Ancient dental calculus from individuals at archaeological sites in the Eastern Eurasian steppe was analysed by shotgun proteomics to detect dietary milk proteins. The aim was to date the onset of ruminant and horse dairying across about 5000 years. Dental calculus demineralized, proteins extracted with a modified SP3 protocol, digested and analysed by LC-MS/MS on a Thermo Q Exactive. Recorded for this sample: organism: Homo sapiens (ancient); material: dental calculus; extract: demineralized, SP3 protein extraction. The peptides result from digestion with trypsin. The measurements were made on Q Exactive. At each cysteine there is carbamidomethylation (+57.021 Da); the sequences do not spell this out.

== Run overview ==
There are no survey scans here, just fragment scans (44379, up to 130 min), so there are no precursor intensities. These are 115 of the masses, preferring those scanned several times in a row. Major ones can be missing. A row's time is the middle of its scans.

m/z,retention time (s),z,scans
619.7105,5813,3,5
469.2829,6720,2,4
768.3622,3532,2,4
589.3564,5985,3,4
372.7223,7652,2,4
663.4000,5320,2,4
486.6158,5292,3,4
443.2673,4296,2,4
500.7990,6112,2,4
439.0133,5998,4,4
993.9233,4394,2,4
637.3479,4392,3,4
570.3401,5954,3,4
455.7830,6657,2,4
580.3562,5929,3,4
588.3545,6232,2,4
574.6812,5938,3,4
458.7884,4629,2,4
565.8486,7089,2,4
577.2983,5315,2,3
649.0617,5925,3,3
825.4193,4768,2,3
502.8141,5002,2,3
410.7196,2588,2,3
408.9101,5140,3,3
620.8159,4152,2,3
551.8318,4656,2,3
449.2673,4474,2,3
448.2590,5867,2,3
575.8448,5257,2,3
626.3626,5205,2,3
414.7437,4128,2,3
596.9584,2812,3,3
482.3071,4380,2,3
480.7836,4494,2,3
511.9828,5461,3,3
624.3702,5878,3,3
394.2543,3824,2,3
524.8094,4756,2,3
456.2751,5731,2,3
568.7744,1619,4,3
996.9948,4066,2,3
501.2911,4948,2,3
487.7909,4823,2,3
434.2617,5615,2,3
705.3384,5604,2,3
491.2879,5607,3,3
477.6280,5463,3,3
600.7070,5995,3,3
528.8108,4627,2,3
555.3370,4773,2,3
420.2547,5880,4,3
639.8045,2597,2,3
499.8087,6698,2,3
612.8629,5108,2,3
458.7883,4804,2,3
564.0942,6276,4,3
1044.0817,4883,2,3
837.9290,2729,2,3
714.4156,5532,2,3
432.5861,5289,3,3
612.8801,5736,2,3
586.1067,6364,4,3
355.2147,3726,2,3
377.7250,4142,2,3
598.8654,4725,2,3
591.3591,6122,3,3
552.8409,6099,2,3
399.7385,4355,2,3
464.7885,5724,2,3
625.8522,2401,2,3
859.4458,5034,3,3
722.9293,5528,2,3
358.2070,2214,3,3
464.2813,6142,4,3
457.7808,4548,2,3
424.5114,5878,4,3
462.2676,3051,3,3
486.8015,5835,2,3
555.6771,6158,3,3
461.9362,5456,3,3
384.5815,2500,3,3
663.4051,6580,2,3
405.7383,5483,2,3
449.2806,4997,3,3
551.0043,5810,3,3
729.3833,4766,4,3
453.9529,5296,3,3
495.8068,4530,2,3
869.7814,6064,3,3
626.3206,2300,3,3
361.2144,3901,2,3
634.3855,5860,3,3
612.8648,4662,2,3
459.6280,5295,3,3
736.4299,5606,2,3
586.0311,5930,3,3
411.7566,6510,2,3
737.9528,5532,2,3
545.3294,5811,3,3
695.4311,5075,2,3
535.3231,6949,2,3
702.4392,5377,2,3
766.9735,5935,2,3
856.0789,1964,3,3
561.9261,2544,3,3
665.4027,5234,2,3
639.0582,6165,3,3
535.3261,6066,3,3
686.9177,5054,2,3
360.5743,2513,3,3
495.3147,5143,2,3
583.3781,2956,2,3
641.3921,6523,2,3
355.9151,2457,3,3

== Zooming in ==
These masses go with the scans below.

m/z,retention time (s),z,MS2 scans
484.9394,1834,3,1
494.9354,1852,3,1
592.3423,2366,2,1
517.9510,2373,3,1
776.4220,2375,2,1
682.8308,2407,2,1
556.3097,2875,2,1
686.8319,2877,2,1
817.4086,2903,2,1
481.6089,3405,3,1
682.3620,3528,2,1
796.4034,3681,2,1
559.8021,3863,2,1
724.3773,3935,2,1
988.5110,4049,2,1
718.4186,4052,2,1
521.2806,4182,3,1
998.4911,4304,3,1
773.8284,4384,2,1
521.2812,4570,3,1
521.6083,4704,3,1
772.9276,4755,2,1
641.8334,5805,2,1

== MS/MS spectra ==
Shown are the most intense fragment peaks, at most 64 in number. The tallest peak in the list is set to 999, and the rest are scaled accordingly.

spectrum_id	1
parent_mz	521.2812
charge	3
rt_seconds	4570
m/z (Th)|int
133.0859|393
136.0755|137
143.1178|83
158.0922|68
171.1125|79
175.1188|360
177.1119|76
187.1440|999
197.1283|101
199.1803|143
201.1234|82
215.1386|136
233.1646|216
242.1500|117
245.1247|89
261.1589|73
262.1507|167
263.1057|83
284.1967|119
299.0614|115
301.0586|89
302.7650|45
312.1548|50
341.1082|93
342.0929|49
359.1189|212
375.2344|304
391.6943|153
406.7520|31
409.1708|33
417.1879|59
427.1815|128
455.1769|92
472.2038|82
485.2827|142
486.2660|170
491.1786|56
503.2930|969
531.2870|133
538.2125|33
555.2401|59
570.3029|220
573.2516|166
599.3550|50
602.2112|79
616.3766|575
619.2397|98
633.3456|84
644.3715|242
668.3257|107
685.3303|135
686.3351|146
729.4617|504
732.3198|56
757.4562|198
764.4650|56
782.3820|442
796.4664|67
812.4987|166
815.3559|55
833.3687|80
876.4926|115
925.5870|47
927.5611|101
Candidates, best first: {"TIQN[Deamidated]DIM[Oxidation]LLQLSR": "60%", "TIQ[Deamidated]NDIM[Oxidation]LLQLSR": "35%"}
Fragment annotation, assuming the first: 175.12 is y1 +R, 262.15 is y2 +S, 375.23 is y3 +L, 503.29 is y4 +Q, 616.38 is y5 +L, 729.46 is y6 +L, 876.49 is y7 +M[Oxidation], 215.14 is b2 +TI, 573.25 is b5 +QN[Deamidated]D, 686.34 is b6 +I, 833.37 is b7 +M[Oxidation], 158.09 is y1-NH3, 245.12 is y2-NH3, 485.28 is y4-H2O, 486.27 is y4-NH3, 599.36 is y5-NH3, 812.50 is y7-CH4SO, 925.59 is y8-CH4SO, 197.13 is b2-H2O, 555.24 is b5-H2O, 668.33 is b6-H2O, 815.36 is b7-H2O, 187.14 is a2, 201.12 is LS internal, 242.15 is IQ internal, 359.12 is QN[Deamidated]D internal, 472.20 is IQN[Deamidated]D internal, 491.18 is N[Deamidated]DIM[Oxidation] internal

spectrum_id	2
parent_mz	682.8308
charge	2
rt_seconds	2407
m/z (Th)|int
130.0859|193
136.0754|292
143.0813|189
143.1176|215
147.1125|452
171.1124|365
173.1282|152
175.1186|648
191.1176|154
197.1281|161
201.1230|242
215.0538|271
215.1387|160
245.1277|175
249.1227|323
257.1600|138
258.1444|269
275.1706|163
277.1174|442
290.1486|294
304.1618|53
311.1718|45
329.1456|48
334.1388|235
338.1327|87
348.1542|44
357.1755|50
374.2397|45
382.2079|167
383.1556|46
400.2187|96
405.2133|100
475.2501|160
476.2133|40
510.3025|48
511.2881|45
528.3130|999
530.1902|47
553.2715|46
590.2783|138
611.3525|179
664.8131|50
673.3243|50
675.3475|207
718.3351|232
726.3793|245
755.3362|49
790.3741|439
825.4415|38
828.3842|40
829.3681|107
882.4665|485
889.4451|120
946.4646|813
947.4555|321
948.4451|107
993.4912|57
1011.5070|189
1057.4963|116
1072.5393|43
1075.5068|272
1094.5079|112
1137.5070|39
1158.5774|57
Candidates, best first: {"AAFEGVDM[Oxidation]PGVQK": "99%"}
Fragment annotation: 147.11 is y1 +K, 275.17 is y2 +Q, 374.24 is y3 +V, 528.31 is y5 +PG, 675.35 is y6 +M[Oxidation], 790.37 is y7 +D, 889.45 is y8 +V, 946.46 is y9 +G, 1075.51 is y10 +E, 143.08 is b2 +AA, 290.15 is b3 +F, 476.21 is b5 +EG, 130.09 is y1-NH3, 257.16 is y2-H2O, 258.14 is y2-NH3, 511.29 is y5-NH3, 611.35 is y6-CH4SO, 726.38 is y7-CH4SO, 825.44 is y8-CH4SO, 882.47 is y9-CH4SO, 1011.51 is y10-CH4SO, 1057.50 is y10-H2O, 1158.58 is y11-CH4SO, 334.14 is FEG internal, 348.15 is AFE internal, 382.21 is PGVQ internal

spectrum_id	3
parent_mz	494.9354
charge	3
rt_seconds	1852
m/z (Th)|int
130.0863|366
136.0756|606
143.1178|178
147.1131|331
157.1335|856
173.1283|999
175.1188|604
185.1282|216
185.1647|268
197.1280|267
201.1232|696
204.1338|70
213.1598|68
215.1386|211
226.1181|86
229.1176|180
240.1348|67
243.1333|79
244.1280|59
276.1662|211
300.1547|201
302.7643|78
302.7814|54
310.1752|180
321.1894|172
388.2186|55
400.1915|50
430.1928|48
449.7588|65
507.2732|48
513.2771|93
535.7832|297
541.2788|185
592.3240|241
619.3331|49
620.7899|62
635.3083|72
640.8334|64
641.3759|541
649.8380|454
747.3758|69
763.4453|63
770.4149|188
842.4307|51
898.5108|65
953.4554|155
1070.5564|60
Candidates, best first: {"ALDLGDKEPRPSGK": "99%"}
Fragment annotation: 147.11 is y1 +K, 204.13 is y2 +G, 388.22 is y4 +PS, 641.38 is y6 +PR, 321.19 is y6²⁺, 770.41 is y7 +E, 898.51 is y8 +K, 449.76 is y8²⁺, 507.27 is y9²⁺ +D, 1070.56 is y10 +G, 535.78 is y10²⁺, 592.32 is y11²⁺ +L, 649.84 is y12²⁺ +D, 185.13 is b2 +AL, 300.15 is b3 +D, 842.43 is b8, 130.09 is y1-NH3, 640.83 is y12-H2O²⁺, 157.13 is a2, 201.12 is LD-CO internal, 229.12 is LD internal, 244.13 is DK internal, 430.19 is GDKE internal

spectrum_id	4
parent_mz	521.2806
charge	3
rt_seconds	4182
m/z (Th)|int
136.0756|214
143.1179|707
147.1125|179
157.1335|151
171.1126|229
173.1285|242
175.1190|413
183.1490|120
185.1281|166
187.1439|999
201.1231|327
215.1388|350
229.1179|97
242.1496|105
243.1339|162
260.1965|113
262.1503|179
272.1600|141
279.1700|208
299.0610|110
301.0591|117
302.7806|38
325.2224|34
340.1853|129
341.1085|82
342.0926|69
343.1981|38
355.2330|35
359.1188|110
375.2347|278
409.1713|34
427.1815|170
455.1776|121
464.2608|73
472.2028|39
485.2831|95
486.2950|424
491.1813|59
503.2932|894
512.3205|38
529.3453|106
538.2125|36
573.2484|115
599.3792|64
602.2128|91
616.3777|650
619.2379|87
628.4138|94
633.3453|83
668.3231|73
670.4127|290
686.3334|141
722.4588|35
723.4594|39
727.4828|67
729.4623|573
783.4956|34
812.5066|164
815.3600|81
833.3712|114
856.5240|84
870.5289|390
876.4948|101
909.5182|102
Candidates, best first: {"TIQN[Deamidated]DIM[Oxidation]LLQLSR": "90%", "TIQ[Deamidated]NDIM[Oxidation]LLQLSR": "5%"}
Fragment annotation, assuming the first: 175.12 is y1 +R, 262.15 is y2 +S, 375.23 is y3 +L, 503.29 is y4 +Q, 616.38 is y5 +L, 729.46 is y6 +L, 876.49 is y7 +M[Oxidation], 215.14 is b2 +TI, 343.20 is b3 +Q, 573.25 is b5 +N[Deamidated]D, 686.33 is b6 +I, 833.37 is b7 +M[Oxidation], 485.28 is y4-H2O, 668.32 is b6-H2O, 815.36 is b7-H2O, 187.14 is a2, 173.13 is LS-CO internal, 201.12 is LS internal, 229.12 is DI internal, 242.15 is IQ internal, 355.23 is LLQ internal, 359.12 is QN[Deamidated]D internal, 472.20 is IQN[Deamidated]D internal, 491.18 is N[Deamidated]DIM[Oxidation] internal

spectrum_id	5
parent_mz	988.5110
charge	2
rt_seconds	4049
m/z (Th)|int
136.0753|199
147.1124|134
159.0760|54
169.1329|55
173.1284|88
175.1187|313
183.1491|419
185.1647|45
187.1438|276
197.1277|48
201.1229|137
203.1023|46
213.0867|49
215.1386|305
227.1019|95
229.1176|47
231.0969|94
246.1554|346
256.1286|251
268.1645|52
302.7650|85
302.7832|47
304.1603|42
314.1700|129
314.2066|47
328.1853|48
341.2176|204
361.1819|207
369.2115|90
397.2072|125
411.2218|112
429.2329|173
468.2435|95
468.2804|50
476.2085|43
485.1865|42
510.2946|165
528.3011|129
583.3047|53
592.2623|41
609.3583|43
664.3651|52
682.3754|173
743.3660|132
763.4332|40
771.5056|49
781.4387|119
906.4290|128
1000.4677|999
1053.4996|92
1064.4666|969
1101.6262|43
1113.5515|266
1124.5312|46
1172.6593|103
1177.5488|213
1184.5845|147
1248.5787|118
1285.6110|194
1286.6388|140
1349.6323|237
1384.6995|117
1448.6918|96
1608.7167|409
Candidates, best first: {"TIVDVVTAIPM[Oxidation]TSAQEER": "99%"}
Fragment annotation: 175.12 is y1 +R, 304.16 is y2 +E, 1064.47 is y9, 1177.55 is y10 +I, 1248.58 is y11 +A, 1349.63 is y12 +T, 1448.69 is y13 +V, 215.14 is b2 +TI, 314.21 is b3 +V, 429.23 is b4 +D, 528.30 is b5 +V, 1000.47 is y9-CH4SO, 1113.55 is y10-CH4SO, 1184.58 is y11-CH4SO, 1384.70 is y13-CH4SO, 197.13 is b2-H2O, 411.22 is b4-H2O, 510.29 is b5-H2O, 609.36 is b6-H2O, 781.44 is b8-H2O, 187.14 is a2, 314.17 is VDV internal, 328.19 is IVD internal

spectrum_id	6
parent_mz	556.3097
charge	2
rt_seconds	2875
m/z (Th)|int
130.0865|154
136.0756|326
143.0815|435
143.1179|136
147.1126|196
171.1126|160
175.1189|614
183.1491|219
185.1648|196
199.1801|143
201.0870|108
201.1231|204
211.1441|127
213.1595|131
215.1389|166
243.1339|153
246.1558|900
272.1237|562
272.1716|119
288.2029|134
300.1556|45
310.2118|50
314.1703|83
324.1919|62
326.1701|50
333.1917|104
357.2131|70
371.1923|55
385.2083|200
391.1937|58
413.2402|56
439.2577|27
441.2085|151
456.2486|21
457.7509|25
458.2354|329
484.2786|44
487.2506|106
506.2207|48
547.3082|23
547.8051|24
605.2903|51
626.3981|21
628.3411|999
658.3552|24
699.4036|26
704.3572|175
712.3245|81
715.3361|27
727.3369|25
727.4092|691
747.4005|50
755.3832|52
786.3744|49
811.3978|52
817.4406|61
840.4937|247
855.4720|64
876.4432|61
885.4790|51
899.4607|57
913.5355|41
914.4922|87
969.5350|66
Candidates, best first: {"AAELVAVPDAR": "99%"}
Fragment annotation: 175.12 is y1 +R, 246.16 is y2 +A, 458.24 is y4 +PD, 628.34 is y6 +AV, 727.41 is y7 +V, 840.49 is y8 +L, 969.54 is y9 +E, 143.08 is b2 +AA, 272.12 is b3 +E, 385.21 is b4 +L, 484.28 is b5 +V, 441.21 is y4-NH3, 357.21 is a4, 547.31 is p-H2O²⁺, 143.12 is VA-CO internal, 171.11 is VA internal, 185.16 is LV-CO internal, 201.09 is AE internal, 213.16 is LV internal, 215.14 is EL-CO internal, 243.13 is EL internal, 314.17 is AEL internal, 413.24 is AELV internal, 547.81 is p-H2O²⁺ isotope

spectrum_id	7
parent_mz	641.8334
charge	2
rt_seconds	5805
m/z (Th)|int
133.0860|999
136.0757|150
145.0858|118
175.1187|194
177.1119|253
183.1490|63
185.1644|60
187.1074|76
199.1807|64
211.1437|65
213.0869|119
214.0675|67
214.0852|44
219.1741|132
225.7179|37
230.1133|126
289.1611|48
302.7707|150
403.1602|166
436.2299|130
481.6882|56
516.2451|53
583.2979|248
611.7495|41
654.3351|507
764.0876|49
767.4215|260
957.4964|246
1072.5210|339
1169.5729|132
Candidates, best first: {"LPDW[Trp->Kynurenin]LAFFGGR": "90%"}
Fragment annotation: 175.12 is y1 +R, 289.16 is y3 +GG, 436.23 is y4 +F, 583.30 is y5 +F, 654.34 is y6 +A, 767.42 is y7 +L, 957.50 is y8 +W[Trp->Kynurenin], 1072.52 is y9 +D, 1169.57 is y10 +P, 211.14 is b2 +LP, 516.25 is b4 +DW[Trp->Kynurenin], 183.15 is a2, 213.09 is PD internal, 403.16 is PDW[Trp->Kynurenin] internal

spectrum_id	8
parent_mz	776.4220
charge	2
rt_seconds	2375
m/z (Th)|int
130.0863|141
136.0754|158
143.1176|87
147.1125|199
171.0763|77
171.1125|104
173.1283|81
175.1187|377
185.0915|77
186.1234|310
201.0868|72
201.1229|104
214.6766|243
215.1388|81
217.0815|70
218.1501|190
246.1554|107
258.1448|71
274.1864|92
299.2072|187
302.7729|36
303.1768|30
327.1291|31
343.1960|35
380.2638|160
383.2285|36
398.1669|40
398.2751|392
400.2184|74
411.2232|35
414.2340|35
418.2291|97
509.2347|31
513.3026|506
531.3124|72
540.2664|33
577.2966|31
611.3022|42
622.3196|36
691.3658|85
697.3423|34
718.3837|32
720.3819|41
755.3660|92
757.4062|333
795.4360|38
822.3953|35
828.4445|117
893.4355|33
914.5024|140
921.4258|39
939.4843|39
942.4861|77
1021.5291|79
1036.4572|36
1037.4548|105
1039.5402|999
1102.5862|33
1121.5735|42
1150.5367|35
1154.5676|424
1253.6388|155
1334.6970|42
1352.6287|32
Candidates, best first: {"LGKVDPNAPEIAEAK": "99%"}
Fragment annotation: 147.11 is y1 +K, 218.15 is y2 +A, 418.23 is y4 +AE, 531.31 is y5 +I, 757.41 is y7 +PE, 828.44 is y8 +A, 942.49 is y9 +N, 1039.54 is y10 +P, 1154.57 is y11 +D, 1253.64 is y12 +V, 691.37 is y13²⁺ +K, 171.11 is b2 +LG, 299.21 is b3 +K, 398.28 is b4 +V, 513.30 is b5 +D, 795.44 is b8 +PNA, 1021.53 is b10 +PE, 1334.70 is b13 +IAE, 130.09 is y1-NH3, 201.12 is y2-NH3, 400.22 is y4-H2O, 380.26 is b4-H2O, 143.12 is a2, 186.12 is GK internal, 201.09 is AE internal, 327.13 is DPN internal, 343.20 is KVD internal, 398.17 is DPNA internal, 411.22 is APEI internal, 509.23 is PNAPE internal, 540.27 is PEIAE internal, 611.30 is PEIAEA internal, 622.32 is PNAPEI internal

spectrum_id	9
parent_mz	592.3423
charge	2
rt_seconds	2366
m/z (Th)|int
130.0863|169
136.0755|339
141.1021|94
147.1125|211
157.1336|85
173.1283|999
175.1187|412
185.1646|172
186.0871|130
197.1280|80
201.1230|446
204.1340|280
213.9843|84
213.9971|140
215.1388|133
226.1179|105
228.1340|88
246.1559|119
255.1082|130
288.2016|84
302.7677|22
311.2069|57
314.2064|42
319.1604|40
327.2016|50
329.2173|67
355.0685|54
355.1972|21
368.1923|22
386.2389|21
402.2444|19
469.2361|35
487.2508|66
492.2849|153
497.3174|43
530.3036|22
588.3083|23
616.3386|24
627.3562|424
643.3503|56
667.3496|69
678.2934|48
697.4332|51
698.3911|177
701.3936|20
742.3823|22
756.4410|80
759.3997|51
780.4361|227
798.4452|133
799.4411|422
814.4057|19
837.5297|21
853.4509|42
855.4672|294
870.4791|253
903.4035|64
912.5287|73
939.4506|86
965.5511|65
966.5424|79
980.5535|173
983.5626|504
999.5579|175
Candidates, best first: {"TVLNLRPADGK": "99%"}
Fragment annotation: 147.11 is y1 +K, 204.13 is y2 +G, 319.16 is y3 +D, 487.25 is y5 +PA, 643.35 is y6 +R, 756.44 is y7 +L, 870.48 is y8 +N, 983.56 is y9 +L, 492.28 is y9²⁺, 201.12 is b2 +TV, 314.21 is b3 +L, 697.43 is b6 +NLR, 980.55 is b9 +PAD, 130.09 is y1-NH3, 469.24 is y5-H2O, 853.45 is y8-NH3, 965.55 is y9-H2O, 966.54 is y9-NH3, 173.13 is a2, 228.13 is LN internal, 327.20 is VLN internal, 497.32 is LNLR internal

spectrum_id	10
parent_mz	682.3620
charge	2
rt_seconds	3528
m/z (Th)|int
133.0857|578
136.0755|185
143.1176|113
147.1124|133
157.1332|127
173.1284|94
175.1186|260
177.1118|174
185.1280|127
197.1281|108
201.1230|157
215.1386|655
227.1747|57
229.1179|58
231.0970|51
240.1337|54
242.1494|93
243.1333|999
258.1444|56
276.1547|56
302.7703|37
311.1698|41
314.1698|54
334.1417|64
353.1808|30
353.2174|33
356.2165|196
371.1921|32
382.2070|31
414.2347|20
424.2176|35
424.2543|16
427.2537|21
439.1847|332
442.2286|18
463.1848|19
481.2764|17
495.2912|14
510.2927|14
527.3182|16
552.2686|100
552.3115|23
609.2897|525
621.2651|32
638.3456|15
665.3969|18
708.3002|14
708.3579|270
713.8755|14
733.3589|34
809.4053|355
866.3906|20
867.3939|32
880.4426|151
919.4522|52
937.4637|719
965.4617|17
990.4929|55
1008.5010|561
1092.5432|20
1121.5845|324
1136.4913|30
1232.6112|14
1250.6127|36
Candidates, best first: {"LELAGATVGIM[Dioxidation]EK": "90%"}
Fragment annotation: 147.11 is y1 +K, 276.15 is y2 +E, 439.18 is y3 +M[Dioxidation], 552.27 is y4 +I, 609.29 is y5 +G, 708.36 is y6 +V, 809.41 is y7 +T, 880.44 is y8 +A, 937.46 is y9 +G, 1008.50 is y10 +A, 1121.58 is y11 +L, 243.13 is b2 +LE, 356.22 is b3 +L, 427.25 is b4 +A, 258.14 is y2-H2O, 919.45 is y9-H2O, 990.49 is y10-H2O, 1232.61 is y12-H2O, 638.35 is b7-H2O, 215.14 is a2, 157.13 is LA-CO internal, 173.13 is TV-CO internal, 185.13 is LA internal, 201.12 is TV internal, 242.15 is LAG internal, 314.17 is ELA internal, 334.14 is GIM[Dioxidation] internal, 371.19 is ELAG internal, 463.18 is GIM[Dioxidation]E internal

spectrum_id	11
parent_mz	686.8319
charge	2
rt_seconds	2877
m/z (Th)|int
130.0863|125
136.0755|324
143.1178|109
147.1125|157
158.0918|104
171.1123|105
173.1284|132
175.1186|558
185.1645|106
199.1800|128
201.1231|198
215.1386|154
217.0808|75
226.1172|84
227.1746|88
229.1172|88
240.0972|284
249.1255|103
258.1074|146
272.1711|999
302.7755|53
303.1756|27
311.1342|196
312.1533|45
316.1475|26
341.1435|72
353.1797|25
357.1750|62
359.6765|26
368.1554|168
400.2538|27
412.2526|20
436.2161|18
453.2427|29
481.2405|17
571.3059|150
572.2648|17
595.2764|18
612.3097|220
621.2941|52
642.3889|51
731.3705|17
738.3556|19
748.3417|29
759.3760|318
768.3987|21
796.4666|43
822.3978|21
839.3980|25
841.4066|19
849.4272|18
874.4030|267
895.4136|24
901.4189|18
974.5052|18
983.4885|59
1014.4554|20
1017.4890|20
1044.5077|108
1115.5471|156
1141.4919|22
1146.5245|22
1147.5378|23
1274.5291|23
Candidates, best first: {"EQAGIDFPQDPR": "95%"}
Fragment annotation: 175.12 is y1 +R, 272.17 is y2 +P, 612.31 is y5 +PQD, 759.38 is y6 +F, 874.40 is y7 +D, 1044.51 is y9 +GI, 1115.55 is y10 +A, 258.11 is b2 +EQ, 158.09 is y1-NH3, 595.28 is y5-NH3, 240.10 is b2-H2O, 311.13 is b3-H2O, 368.16 is b4-H2O, 481.24 is b5-H2O, 143.12 is GI-CO internal, 171.11 is GI internal, 201.12 is ID-CO internal, 226.12 is PQ internal, 229.12 is ID internal, 341.14 is PQD internal, 357.18 is AGID internal

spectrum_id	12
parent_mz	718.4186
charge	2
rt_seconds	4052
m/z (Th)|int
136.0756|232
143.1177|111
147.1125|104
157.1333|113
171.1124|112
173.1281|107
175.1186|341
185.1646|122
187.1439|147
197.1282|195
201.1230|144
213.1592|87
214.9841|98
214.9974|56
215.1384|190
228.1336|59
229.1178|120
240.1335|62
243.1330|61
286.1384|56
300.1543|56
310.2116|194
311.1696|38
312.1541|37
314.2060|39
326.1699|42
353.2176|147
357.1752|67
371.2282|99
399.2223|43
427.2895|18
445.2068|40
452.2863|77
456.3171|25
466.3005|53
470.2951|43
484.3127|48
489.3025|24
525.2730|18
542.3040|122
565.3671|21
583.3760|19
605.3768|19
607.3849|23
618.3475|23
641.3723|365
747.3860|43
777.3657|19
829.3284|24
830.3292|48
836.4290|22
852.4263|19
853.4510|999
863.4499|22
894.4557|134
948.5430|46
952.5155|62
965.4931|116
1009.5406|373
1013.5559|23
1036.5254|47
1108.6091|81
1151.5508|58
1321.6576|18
Candidates, best first: {"ITLVGVPDVPGAAAR": "99%"}
Fragment annotation: 175.12 is y1 +R, 542.30 is y6, 641.37 is y7 +V, 853.45 is y9 +PD, 952.52 is y10 +V, 1009.54 is y11 +G, 1108.61 is y12 +V, 215.14 is b2 +IT, 427.29 is b4 +LV, 484.31 is b5 +G, 583.38 is b6 +V, 525.27 is y6-NH3, 836.43 is y9-NH3, 197.13 is b2-H2O, 310.21 is b3-H2O, 466.30 is b5-H2O, 565.37 is b6-H2O, 187.14 is a2, 456.32 is a5, 185.16 is LV-CO internal, 213.16 is LV internal, 312.15 is VPD internal, 314.21 is TLV internal, 353.22 is VGVP internal, 371.23 is TLVG internal

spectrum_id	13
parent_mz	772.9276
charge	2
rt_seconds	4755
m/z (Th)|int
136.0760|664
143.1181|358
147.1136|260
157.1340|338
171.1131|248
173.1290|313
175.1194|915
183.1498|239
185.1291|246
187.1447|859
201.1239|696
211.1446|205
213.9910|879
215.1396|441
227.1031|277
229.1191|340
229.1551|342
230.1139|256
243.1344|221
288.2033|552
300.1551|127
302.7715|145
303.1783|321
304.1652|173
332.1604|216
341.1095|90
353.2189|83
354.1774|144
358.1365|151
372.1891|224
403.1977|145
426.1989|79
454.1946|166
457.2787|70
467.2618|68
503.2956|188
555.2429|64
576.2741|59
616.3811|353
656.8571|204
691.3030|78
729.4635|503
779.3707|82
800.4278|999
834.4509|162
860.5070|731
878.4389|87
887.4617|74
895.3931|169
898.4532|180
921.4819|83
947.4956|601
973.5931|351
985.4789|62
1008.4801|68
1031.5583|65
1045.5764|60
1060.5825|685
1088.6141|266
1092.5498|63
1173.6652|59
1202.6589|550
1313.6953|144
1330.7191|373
Against scan 4, the neutral mass is about 16.98 Da lighter. Shared peaks include scan 4's b2, y1, y4, y5 and y6.
Candidates, best first: {"TIQNDIMLLQLSR": "99%"}
Fragment annotation: 175.12 is y1 +R, 503.30 is y4 +QLS, 616.38 is y5 +L, 729.46 is y6 +L, 860.51 is y7 +M, 973.59 is y8 +I, 1088.61 is y9 +D, 1202.66 is y10 +N, 1330.72 is y11 +Q, 215.14 is b2 +TI, 1313.70 is y11-NH3, 656.86 is y11-H2O²⁺, 555.24 is b5-NH3, 187.14 is a2, 358.14 is QND internal

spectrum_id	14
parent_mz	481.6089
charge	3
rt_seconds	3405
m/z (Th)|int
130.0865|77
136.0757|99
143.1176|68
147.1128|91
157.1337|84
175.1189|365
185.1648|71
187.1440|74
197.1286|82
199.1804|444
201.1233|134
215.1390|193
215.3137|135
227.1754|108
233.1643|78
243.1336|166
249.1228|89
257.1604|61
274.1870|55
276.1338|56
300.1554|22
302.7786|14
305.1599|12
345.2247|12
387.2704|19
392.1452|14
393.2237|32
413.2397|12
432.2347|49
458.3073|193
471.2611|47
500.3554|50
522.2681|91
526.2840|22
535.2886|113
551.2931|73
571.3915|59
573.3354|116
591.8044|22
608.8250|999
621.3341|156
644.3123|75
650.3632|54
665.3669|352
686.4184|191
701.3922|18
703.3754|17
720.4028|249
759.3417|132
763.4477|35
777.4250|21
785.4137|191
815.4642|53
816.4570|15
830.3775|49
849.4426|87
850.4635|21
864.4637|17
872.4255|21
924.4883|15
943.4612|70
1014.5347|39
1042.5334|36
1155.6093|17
Candidates, best first: {"LLFQRPDDAIVR": "99%"}
Fragment annotation: 175.12 is y1 +R, 274.19 is y2 +V, 387.27 is y3 +I, 458.31 is y4 +A, 573.34 is y5 +D, 785.41 is y7 +PD, 471.26 is y8²⁺ +R, 535.29 is y9²⁺ +Q, 608.83 is y10²⁺ +F, 665.37 is y11²⁺ +L, 227.18 is b2 +LL, 257.16 is y2-NH3, 924.49 is y8-NH3, 526.28 is y9-H2O²⁺, 199.18 is a2, 276.13 is FQ internal, 300.16 is DAI internal, 432.23 is FQR internal

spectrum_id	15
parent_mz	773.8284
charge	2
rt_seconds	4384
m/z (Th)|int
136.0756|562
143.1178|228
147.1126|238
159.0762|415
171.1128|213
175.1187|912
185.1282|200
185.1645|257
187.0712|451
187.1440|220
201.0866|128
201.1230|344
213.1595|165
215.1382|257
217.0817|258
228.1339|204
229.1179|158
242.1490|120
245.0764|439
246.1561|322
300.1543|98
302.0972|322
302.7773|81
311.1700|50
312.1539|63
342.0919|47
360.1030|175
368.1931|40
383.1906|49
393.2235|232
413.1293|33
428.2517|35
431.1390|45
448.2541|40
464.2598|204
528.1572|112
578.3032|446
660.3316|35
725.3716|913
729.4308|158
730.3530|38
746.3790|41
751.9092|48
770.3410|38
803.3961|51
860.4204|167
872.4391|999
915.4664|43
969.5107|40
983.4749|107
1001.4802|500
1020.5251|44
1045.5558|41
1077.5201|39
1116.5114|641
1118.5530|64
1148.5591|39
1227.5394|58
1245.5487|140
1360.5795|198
Candidates, best first: {"GEDEDEFFNAFAR": "99%"}
Fragment annotation: 175.12 is y1 +R, 246.16 is y2 +A, 393.22 is y3 +F, 464.26 is y4 +A, 578.30 is y5 +N, 725.37 is y6 +F, 872.44 is y7 +F, 1001.48 is y8 +E, 1116.51 is y9 +D, 1245.55 is y10 +E, 1360.58 is y11 +D, 187.07 is b2 +GE, 302.10 is b3 +D, 431.14 is b4 +E, 983.47 is y8-H2O, 1227.54 is y10-H2O, 413.13 is b4-H2O, 528.16 is b5-H2O, 159.08 is a2, 217.08 is ED-CO internal, 245.08 is ED internal, 342.09 is DED-H2O internal, 360.10 is DED internal

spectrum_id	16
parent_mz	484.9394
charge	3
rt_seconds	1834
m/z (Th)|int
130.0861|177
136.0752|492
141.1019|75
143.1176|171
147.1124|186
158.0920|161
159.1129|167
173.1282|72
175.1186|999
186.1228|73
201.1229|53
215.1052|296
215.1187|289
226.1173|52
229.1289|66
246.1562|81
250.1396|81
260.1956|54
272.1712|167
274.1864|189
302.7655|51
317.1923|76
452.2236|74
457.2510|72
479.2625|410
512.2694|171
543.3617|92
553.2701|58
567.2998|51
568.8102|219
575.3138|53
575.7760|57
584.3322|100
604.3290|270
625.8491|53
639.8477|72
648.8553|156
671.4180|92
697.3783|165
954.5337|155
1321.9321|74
Candidates, best first: {"REGRPGEGAILAAR": "99%"}
Fragment annotation: 175.12 is y1 +R, 246.16 is y2 +A, 317.19 is y3 +A, 543.36 is y5 +IL, 671.42 is y7 +GA, 954.53 is y10 +PGE, 584.33 is y12²⁺ +GR, 648.86 is y13²⁺ +E, 250.14 is b4²⁺, 512.27 is b10²⁺, 568.81 is b11²⁺ +L, 604.33 is b12²⁺ +A, 639.85 is b13²⁺ +A, 158.09 is y1-NH3, 229.13 is y2-NH3, 479.26 is p-NH3³⁺

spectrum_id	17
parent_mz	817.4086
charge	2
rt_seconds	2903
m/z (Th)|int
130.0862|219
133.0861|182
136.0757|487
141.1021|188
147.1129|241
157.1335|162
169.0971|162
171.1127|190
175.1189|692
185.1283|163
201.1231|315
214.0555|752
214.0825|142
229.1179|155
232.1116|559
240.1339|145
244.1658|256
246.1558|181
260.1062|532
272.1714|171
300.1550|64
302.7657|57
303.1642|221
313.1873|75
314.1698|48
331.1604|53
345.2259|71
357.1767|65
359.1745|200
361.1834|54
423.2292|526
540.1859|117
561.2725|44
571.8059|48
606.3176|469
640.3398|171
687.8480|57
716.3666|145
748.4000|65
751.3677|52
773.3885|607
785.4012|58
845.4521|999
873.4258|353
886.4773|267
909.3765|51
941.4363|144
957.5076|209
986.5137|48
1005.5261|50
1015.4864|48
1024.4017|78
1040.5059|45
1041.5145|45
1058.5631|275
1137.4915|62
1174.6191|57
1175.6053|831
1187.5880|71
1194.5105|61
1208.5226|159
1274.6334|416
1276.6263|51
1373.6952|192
Candidates, best first: {"CVVSETAIGGVAEANR as its M+1 isotope": "98%"}
Fragment annotation: 175.12 is y1 +R, 716.37 is y7, 773.39 is y8 +G, 886.48 is y9 +I, 957.51 is y10 +A, 1058.56 is y11 +T, 1187.59 is y12 +E, 1274.63 is y13 +S, 1373.70 is y14 +V, 260.11 is b2 +CV, 359.17 is b3 +V, 232.11 is a2, 300.16 is VAE internal, 357.18 is GVAE internal

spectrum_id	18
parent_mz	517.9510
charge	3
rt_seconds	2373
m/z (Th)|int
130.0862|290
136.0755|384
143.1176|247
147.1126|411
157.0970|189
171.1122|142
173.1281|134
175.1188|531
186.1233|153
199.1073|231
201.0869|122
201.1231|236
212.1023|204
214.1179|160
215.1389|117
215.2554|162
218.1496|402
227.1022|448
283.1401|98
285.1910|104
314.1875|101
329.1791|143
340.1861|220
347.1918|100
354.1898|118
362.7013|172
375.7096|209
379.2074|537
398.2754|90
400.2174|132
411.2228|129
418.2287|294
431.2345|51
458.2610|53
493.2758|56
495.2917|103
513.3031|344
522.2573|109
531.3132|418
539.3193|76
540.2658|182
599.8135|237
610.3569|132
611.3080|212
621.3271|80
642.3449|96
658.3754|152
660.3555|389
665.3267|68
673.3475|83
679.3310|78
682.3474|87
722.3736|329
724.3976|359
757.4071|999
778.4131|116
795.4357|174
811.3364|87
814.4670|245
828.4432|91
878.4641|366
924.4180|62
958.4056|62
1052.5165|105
Same neutral mass as scan 8, at another charge and at about the same time. The peaks in common include scan 8's b5, b8, y1, y2, y4, y5, y7 and y8.
Candidates, best first: {"LGKVDPNAPEIAEAK": "99%"}
Fragment annotation: 147.11 is y1 +K, 218.15 is y2 +A, 347.19 is y3 +E, 418.23 is y4 +A, 531.31 is y5 +I, 660.36 is y6 +E, 757.41 is y7 +P, 379.21 is y7²⁺, 828.44 is y8 +A, 171.11 is b2 +LG, 398.28 is b4 +KV, 513.30 is b5 +D, 610.36 is b6 +P, 724.40 is b7 +N, 362.70 is b7²⁺, 795.44 is b8 +A, 130.09 is y1-NH3, 201.12 is y2-NH3, 329.18 is y3-H2O, 400.22 is y4-H2O, 642.34 is y6-H2O, 495.29 is b5-H2O, 354.19 is b7-NH3²⁺, 778.41 is b8-NH3, 143.12 is a2, 186.12 is GK internal, 199.11 is PE-CO internal, 201.09 is AE internal, 212.10 is PN internal, 227.10 is PE internal, 283.14 is PNA internal, 285.19 is GKV internal, 340.19 is PEI internal, 411.22 is APEI internal, 540.27 is PEIAE internal

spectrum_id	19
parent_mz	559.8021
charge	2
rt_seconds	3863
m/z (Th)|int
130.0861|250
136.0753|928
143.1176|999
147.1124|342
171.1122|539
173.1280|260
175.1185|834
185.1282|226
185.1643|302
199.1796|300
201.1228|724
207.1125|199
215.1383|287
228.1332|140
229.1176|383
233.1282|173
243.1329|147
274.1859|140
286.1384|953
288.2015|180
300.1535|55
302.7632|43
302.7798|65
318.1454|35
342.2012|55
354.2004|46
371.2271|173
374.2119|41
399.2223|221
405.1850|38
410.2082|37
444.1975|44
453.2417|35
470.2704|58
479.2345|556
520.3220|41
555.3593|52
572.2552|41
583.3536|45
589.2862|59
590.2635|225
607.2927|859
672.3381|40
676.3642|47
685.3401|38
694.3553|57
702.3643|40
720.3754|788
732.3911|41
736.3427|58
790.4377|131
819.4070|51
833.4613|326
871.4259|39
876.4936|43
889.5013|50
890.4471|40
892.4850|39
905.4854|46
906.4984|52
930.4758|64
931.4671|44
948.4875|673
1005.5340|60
Candidates, best first: {"GIDLIQGW[Trp->Kynurenin]GR": "85%", "anything else": "15%"}
Fragment annotation: 175.12 is y1 +R, 479.23 is y4 +GW[Trp->Kynurenin]G, 607.29 is y5 +Q, 720.38 is y6 +I, 833.46 is y7 +L, 948.49 is y8 +D, 171.11 is b2 +GI, 286.14 is b3 +D, 399.22 is b4 +L, 405.19 is y3-NH3, 590.26 is y5-NH3, 930.48 is y8-H2O, 931.47 is y8-NH3, 143.12 is a2, 371.23 is a4, 201.12 is ID-CO internal, 229.12 is ID internal, 342.20 is IDL internal

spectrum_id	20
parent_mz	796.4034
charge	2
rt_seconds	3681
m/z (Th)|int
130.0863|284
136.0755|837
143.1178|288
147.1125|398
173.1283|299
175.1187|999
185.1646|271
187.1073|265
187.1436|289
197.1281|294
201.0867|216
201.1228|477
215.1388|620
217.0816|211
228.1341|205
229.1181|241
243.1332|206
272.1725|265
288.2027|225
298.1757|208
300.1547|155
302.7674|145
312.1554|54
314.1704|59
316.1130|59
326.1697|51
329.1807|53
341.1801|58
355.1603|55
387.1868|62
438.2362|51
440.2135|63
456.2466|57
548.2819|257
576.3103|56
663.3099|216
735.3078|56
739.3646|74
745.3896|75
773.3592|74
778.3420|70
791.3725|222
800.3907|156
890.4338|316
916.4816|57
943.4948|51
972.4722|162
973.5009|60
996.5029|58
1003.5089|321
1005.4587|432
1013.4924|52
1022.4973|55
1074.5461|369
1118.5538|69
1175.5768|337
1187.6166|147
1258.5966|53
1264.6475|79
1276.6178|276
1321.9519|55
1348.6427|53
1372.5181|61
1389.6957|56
Candidates, best first: {"TTLTGLDVQDM[Dioxidation]LPR": "90%"}
Fragment annotation: 175.12 is y1 +R, 272.17 is y2 +P, 548.28 is y4 +M[Dioxidation]L, 663.31 is y5 +D, 791.37 is y6 +Q, 890.43 is y7 +V, 1005.46 is y8 +D, 1118.55 is y9 +L, 1175.58 is y10 +G, 1276.62 is y11 +T, 1389.70 is y12 +L, 773.36 is y6-H2O, 1258.60 is y11-H2O, 298.18 is b3-H2O, 456.25 is b5-H2O, 387.19 is TGLD internal

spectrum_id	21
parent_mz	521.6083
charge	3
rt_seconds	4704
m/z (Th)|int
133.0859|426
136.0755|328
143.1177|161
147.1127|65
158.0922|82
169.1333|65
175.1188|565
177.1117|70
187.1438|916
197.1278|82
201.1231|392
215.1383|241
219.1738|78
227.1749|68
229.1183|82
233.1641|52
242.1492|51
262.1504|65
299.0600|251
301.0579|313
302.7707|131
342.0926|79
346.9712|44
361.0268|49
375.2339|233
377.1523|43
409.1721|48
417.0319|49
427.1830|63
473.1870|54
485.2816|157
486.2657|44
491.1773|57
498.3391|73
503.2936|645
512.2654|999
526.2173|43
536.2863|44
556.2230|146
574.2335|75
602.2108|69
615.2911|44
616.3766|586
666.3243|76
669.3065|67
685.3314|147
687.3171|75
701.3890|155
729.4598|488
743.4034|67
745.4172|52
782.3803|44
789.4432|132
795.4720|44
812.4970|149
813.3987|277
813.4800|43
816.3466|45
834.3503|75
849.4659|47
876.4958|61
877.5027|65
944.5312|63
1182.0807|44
Relative to scan 4, this peptide measures about 0.98 Da heavier. Recurring here: that scan's b2, y1, y2, y3, y4, y5, y6 and y7. Shifted by that mass: scan 4's b5 to 574.23, b6 to 687.32, b7 to 834.35.
Candidates, best first: {"TIQ[Deamidated]N[Deamidated]DIM[Oxidation]LLQLSR": "98%"}
Fragment annotation: 175.12 is y1 +R, 262.15 is y2 +S, 375.23 is y3 +L, 503.29 is y4 +Q, 616.38 is y5 +L, 729.46 is y6 +L, 876.50 is y7 +M[Oxidation], 215.14 is b2 +TI, 574.23 is b5 +Q[Deamidated]N[Deamidated]D, 687.32 is b6 +I, 834.35 is b7 +M[Oxidation], 158.09 is y1-NH3, 485.28 is y4-H2O, 486.27 is y4-NH3, 812.50 is y7-CH4SO, 666.32 is y11-NH3²⁺, 197.13 is b2-H2O, 556.22 is b5-H2O, 669.31 is b6-H2O, 816.35 is b7-H2O, 187.14 is a2, 201.12 is LS internal, 227.17 is LL internal, 229.12 is DI internal, 242.15 is LQ internal, 473.19 is IQ[Deamidated]N[Deamidated]D internal, 491.18 is N[Deamidated]DIM[Oxidation] internal, 877.50 is y7 isotope

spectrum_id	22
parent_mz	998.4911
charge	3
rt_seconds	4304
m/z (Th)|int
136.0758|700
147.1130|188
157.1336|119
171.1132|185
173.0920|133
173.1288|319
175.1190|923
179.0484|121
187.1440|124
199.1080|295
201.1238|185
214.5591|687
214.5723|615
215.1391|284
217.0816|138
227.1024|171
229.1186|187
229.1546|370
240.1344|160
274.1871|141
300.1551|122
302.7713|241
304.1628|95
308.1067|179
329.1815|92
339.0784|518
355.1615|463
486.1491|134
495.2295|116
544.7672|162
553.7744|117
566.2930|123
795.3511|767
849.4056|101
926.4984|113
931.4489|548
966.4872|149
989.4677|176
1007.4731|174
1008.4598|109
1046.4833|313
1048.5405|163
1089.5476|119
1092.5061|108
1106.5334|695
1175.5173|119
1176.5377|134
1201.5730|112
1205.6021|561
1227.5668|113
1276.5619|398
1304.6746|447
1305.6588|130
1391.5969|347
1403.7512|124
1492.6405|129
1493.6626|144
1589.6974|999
Candidates, best first: unidentified

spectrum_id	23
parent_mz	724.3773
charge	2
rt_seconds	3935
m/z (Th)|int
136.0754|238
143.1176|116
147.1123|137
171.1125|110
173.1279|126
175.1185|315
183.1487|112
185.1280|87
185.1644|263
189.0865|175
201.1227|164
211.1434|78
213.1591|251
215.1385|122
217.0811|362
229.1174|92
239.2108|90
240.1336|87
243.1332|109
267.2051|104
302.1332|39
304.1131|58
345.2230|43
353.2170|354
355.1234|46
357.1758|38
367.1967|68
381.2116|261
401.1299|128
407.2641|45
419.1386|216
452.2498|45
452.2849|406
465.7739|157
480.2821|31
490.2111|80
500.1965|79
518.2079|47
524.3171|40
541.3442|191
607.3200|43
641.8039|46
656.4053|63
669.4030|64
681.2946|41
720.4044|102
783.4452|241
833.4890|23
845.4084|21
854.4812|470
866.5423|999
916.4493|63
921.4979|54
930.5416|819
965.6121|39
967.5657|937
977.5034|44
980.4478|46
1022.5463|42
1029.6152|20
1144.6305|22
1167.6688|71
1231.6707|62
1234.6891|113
Candidates, best first: {"SESDVPIIM[Oxidation]LTAR": "99%"}
Fragment annotation: 175.12 is y1 +R, 607.32 is y5, 720.40 is y6 +I, 833.49 is y7 +I, 930.54 is y8 +P, 465.77 is y8²⁺, 1029.62 is y9 +V, 1144.63 is y10 +D, 1231.67 is y11 +S, 217.08 is b2 +SE, 304.11 is b3 +S, 419.14 is b4 +D, 518.21 is b5 +V, 656.41 is y6-CH4SO, 866.54 is y8-CH4SO, 965.61 is y9-CH4SO, 1167.67 is y11-CH4SO, 401.13 is b4-H2O, 500.20 is b5-H2O, 189.09 is a2, 490.21 is a5, 302.13 is SDV internal

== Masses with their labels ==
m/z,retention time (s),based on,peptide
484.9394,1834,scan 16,REGRPGEGAILAAR
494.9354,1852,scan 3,ALDLGDKEPRPSGK
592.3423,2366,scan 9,TVLNLRPADGK
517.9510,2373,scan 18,LGKVDPNAPEIAEAK
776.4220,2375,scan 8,LGKVDPNAPEIAEAK
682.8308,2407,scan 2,AAFEGVDM[Oxidation]PGVQK
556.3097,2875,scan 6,AAELVAVPDAR
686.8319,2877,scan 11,EQAGIDFPQDPR
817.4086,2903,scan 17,CVVSETAIGGVAEANR as its M+1 isotope
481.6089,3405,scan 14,LLFQRPDDAIVR
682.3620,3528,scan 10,LELAGATVGIM[Dioxidation]EK
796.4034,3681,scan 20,TTLTGLDVQDM[Dioxidation]LPR
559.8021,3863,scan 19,GIDLIQGW[Trp->Kynurenin]GR
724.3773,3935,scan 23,SESDVPIIM[Oxidation]LTAR
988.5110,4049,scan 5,TIVDVVTAIPM[Oxidation]TSAQEER
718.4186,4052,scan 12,ITLVGVPDVPGAAAR
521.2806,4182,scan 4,TIQN[Deamidated]DIM[Oxidation]LLQLSR (site uncertain)
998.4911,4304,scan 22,unknown
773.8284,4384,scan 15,GEDEDEFFNAFAR
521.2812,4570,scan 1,TIQN[Deamidated]DIM[Oxidation]LLQLSR (site uncertain)
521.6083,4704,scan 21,TIQ[Deamidated]N[Deamidated]DIM[Oxidation]LLQLSR
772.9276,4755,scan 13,TIQNDIMLLQLSR
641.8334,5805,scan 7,LPDW[Trp->Kynurenin]LAFFGGR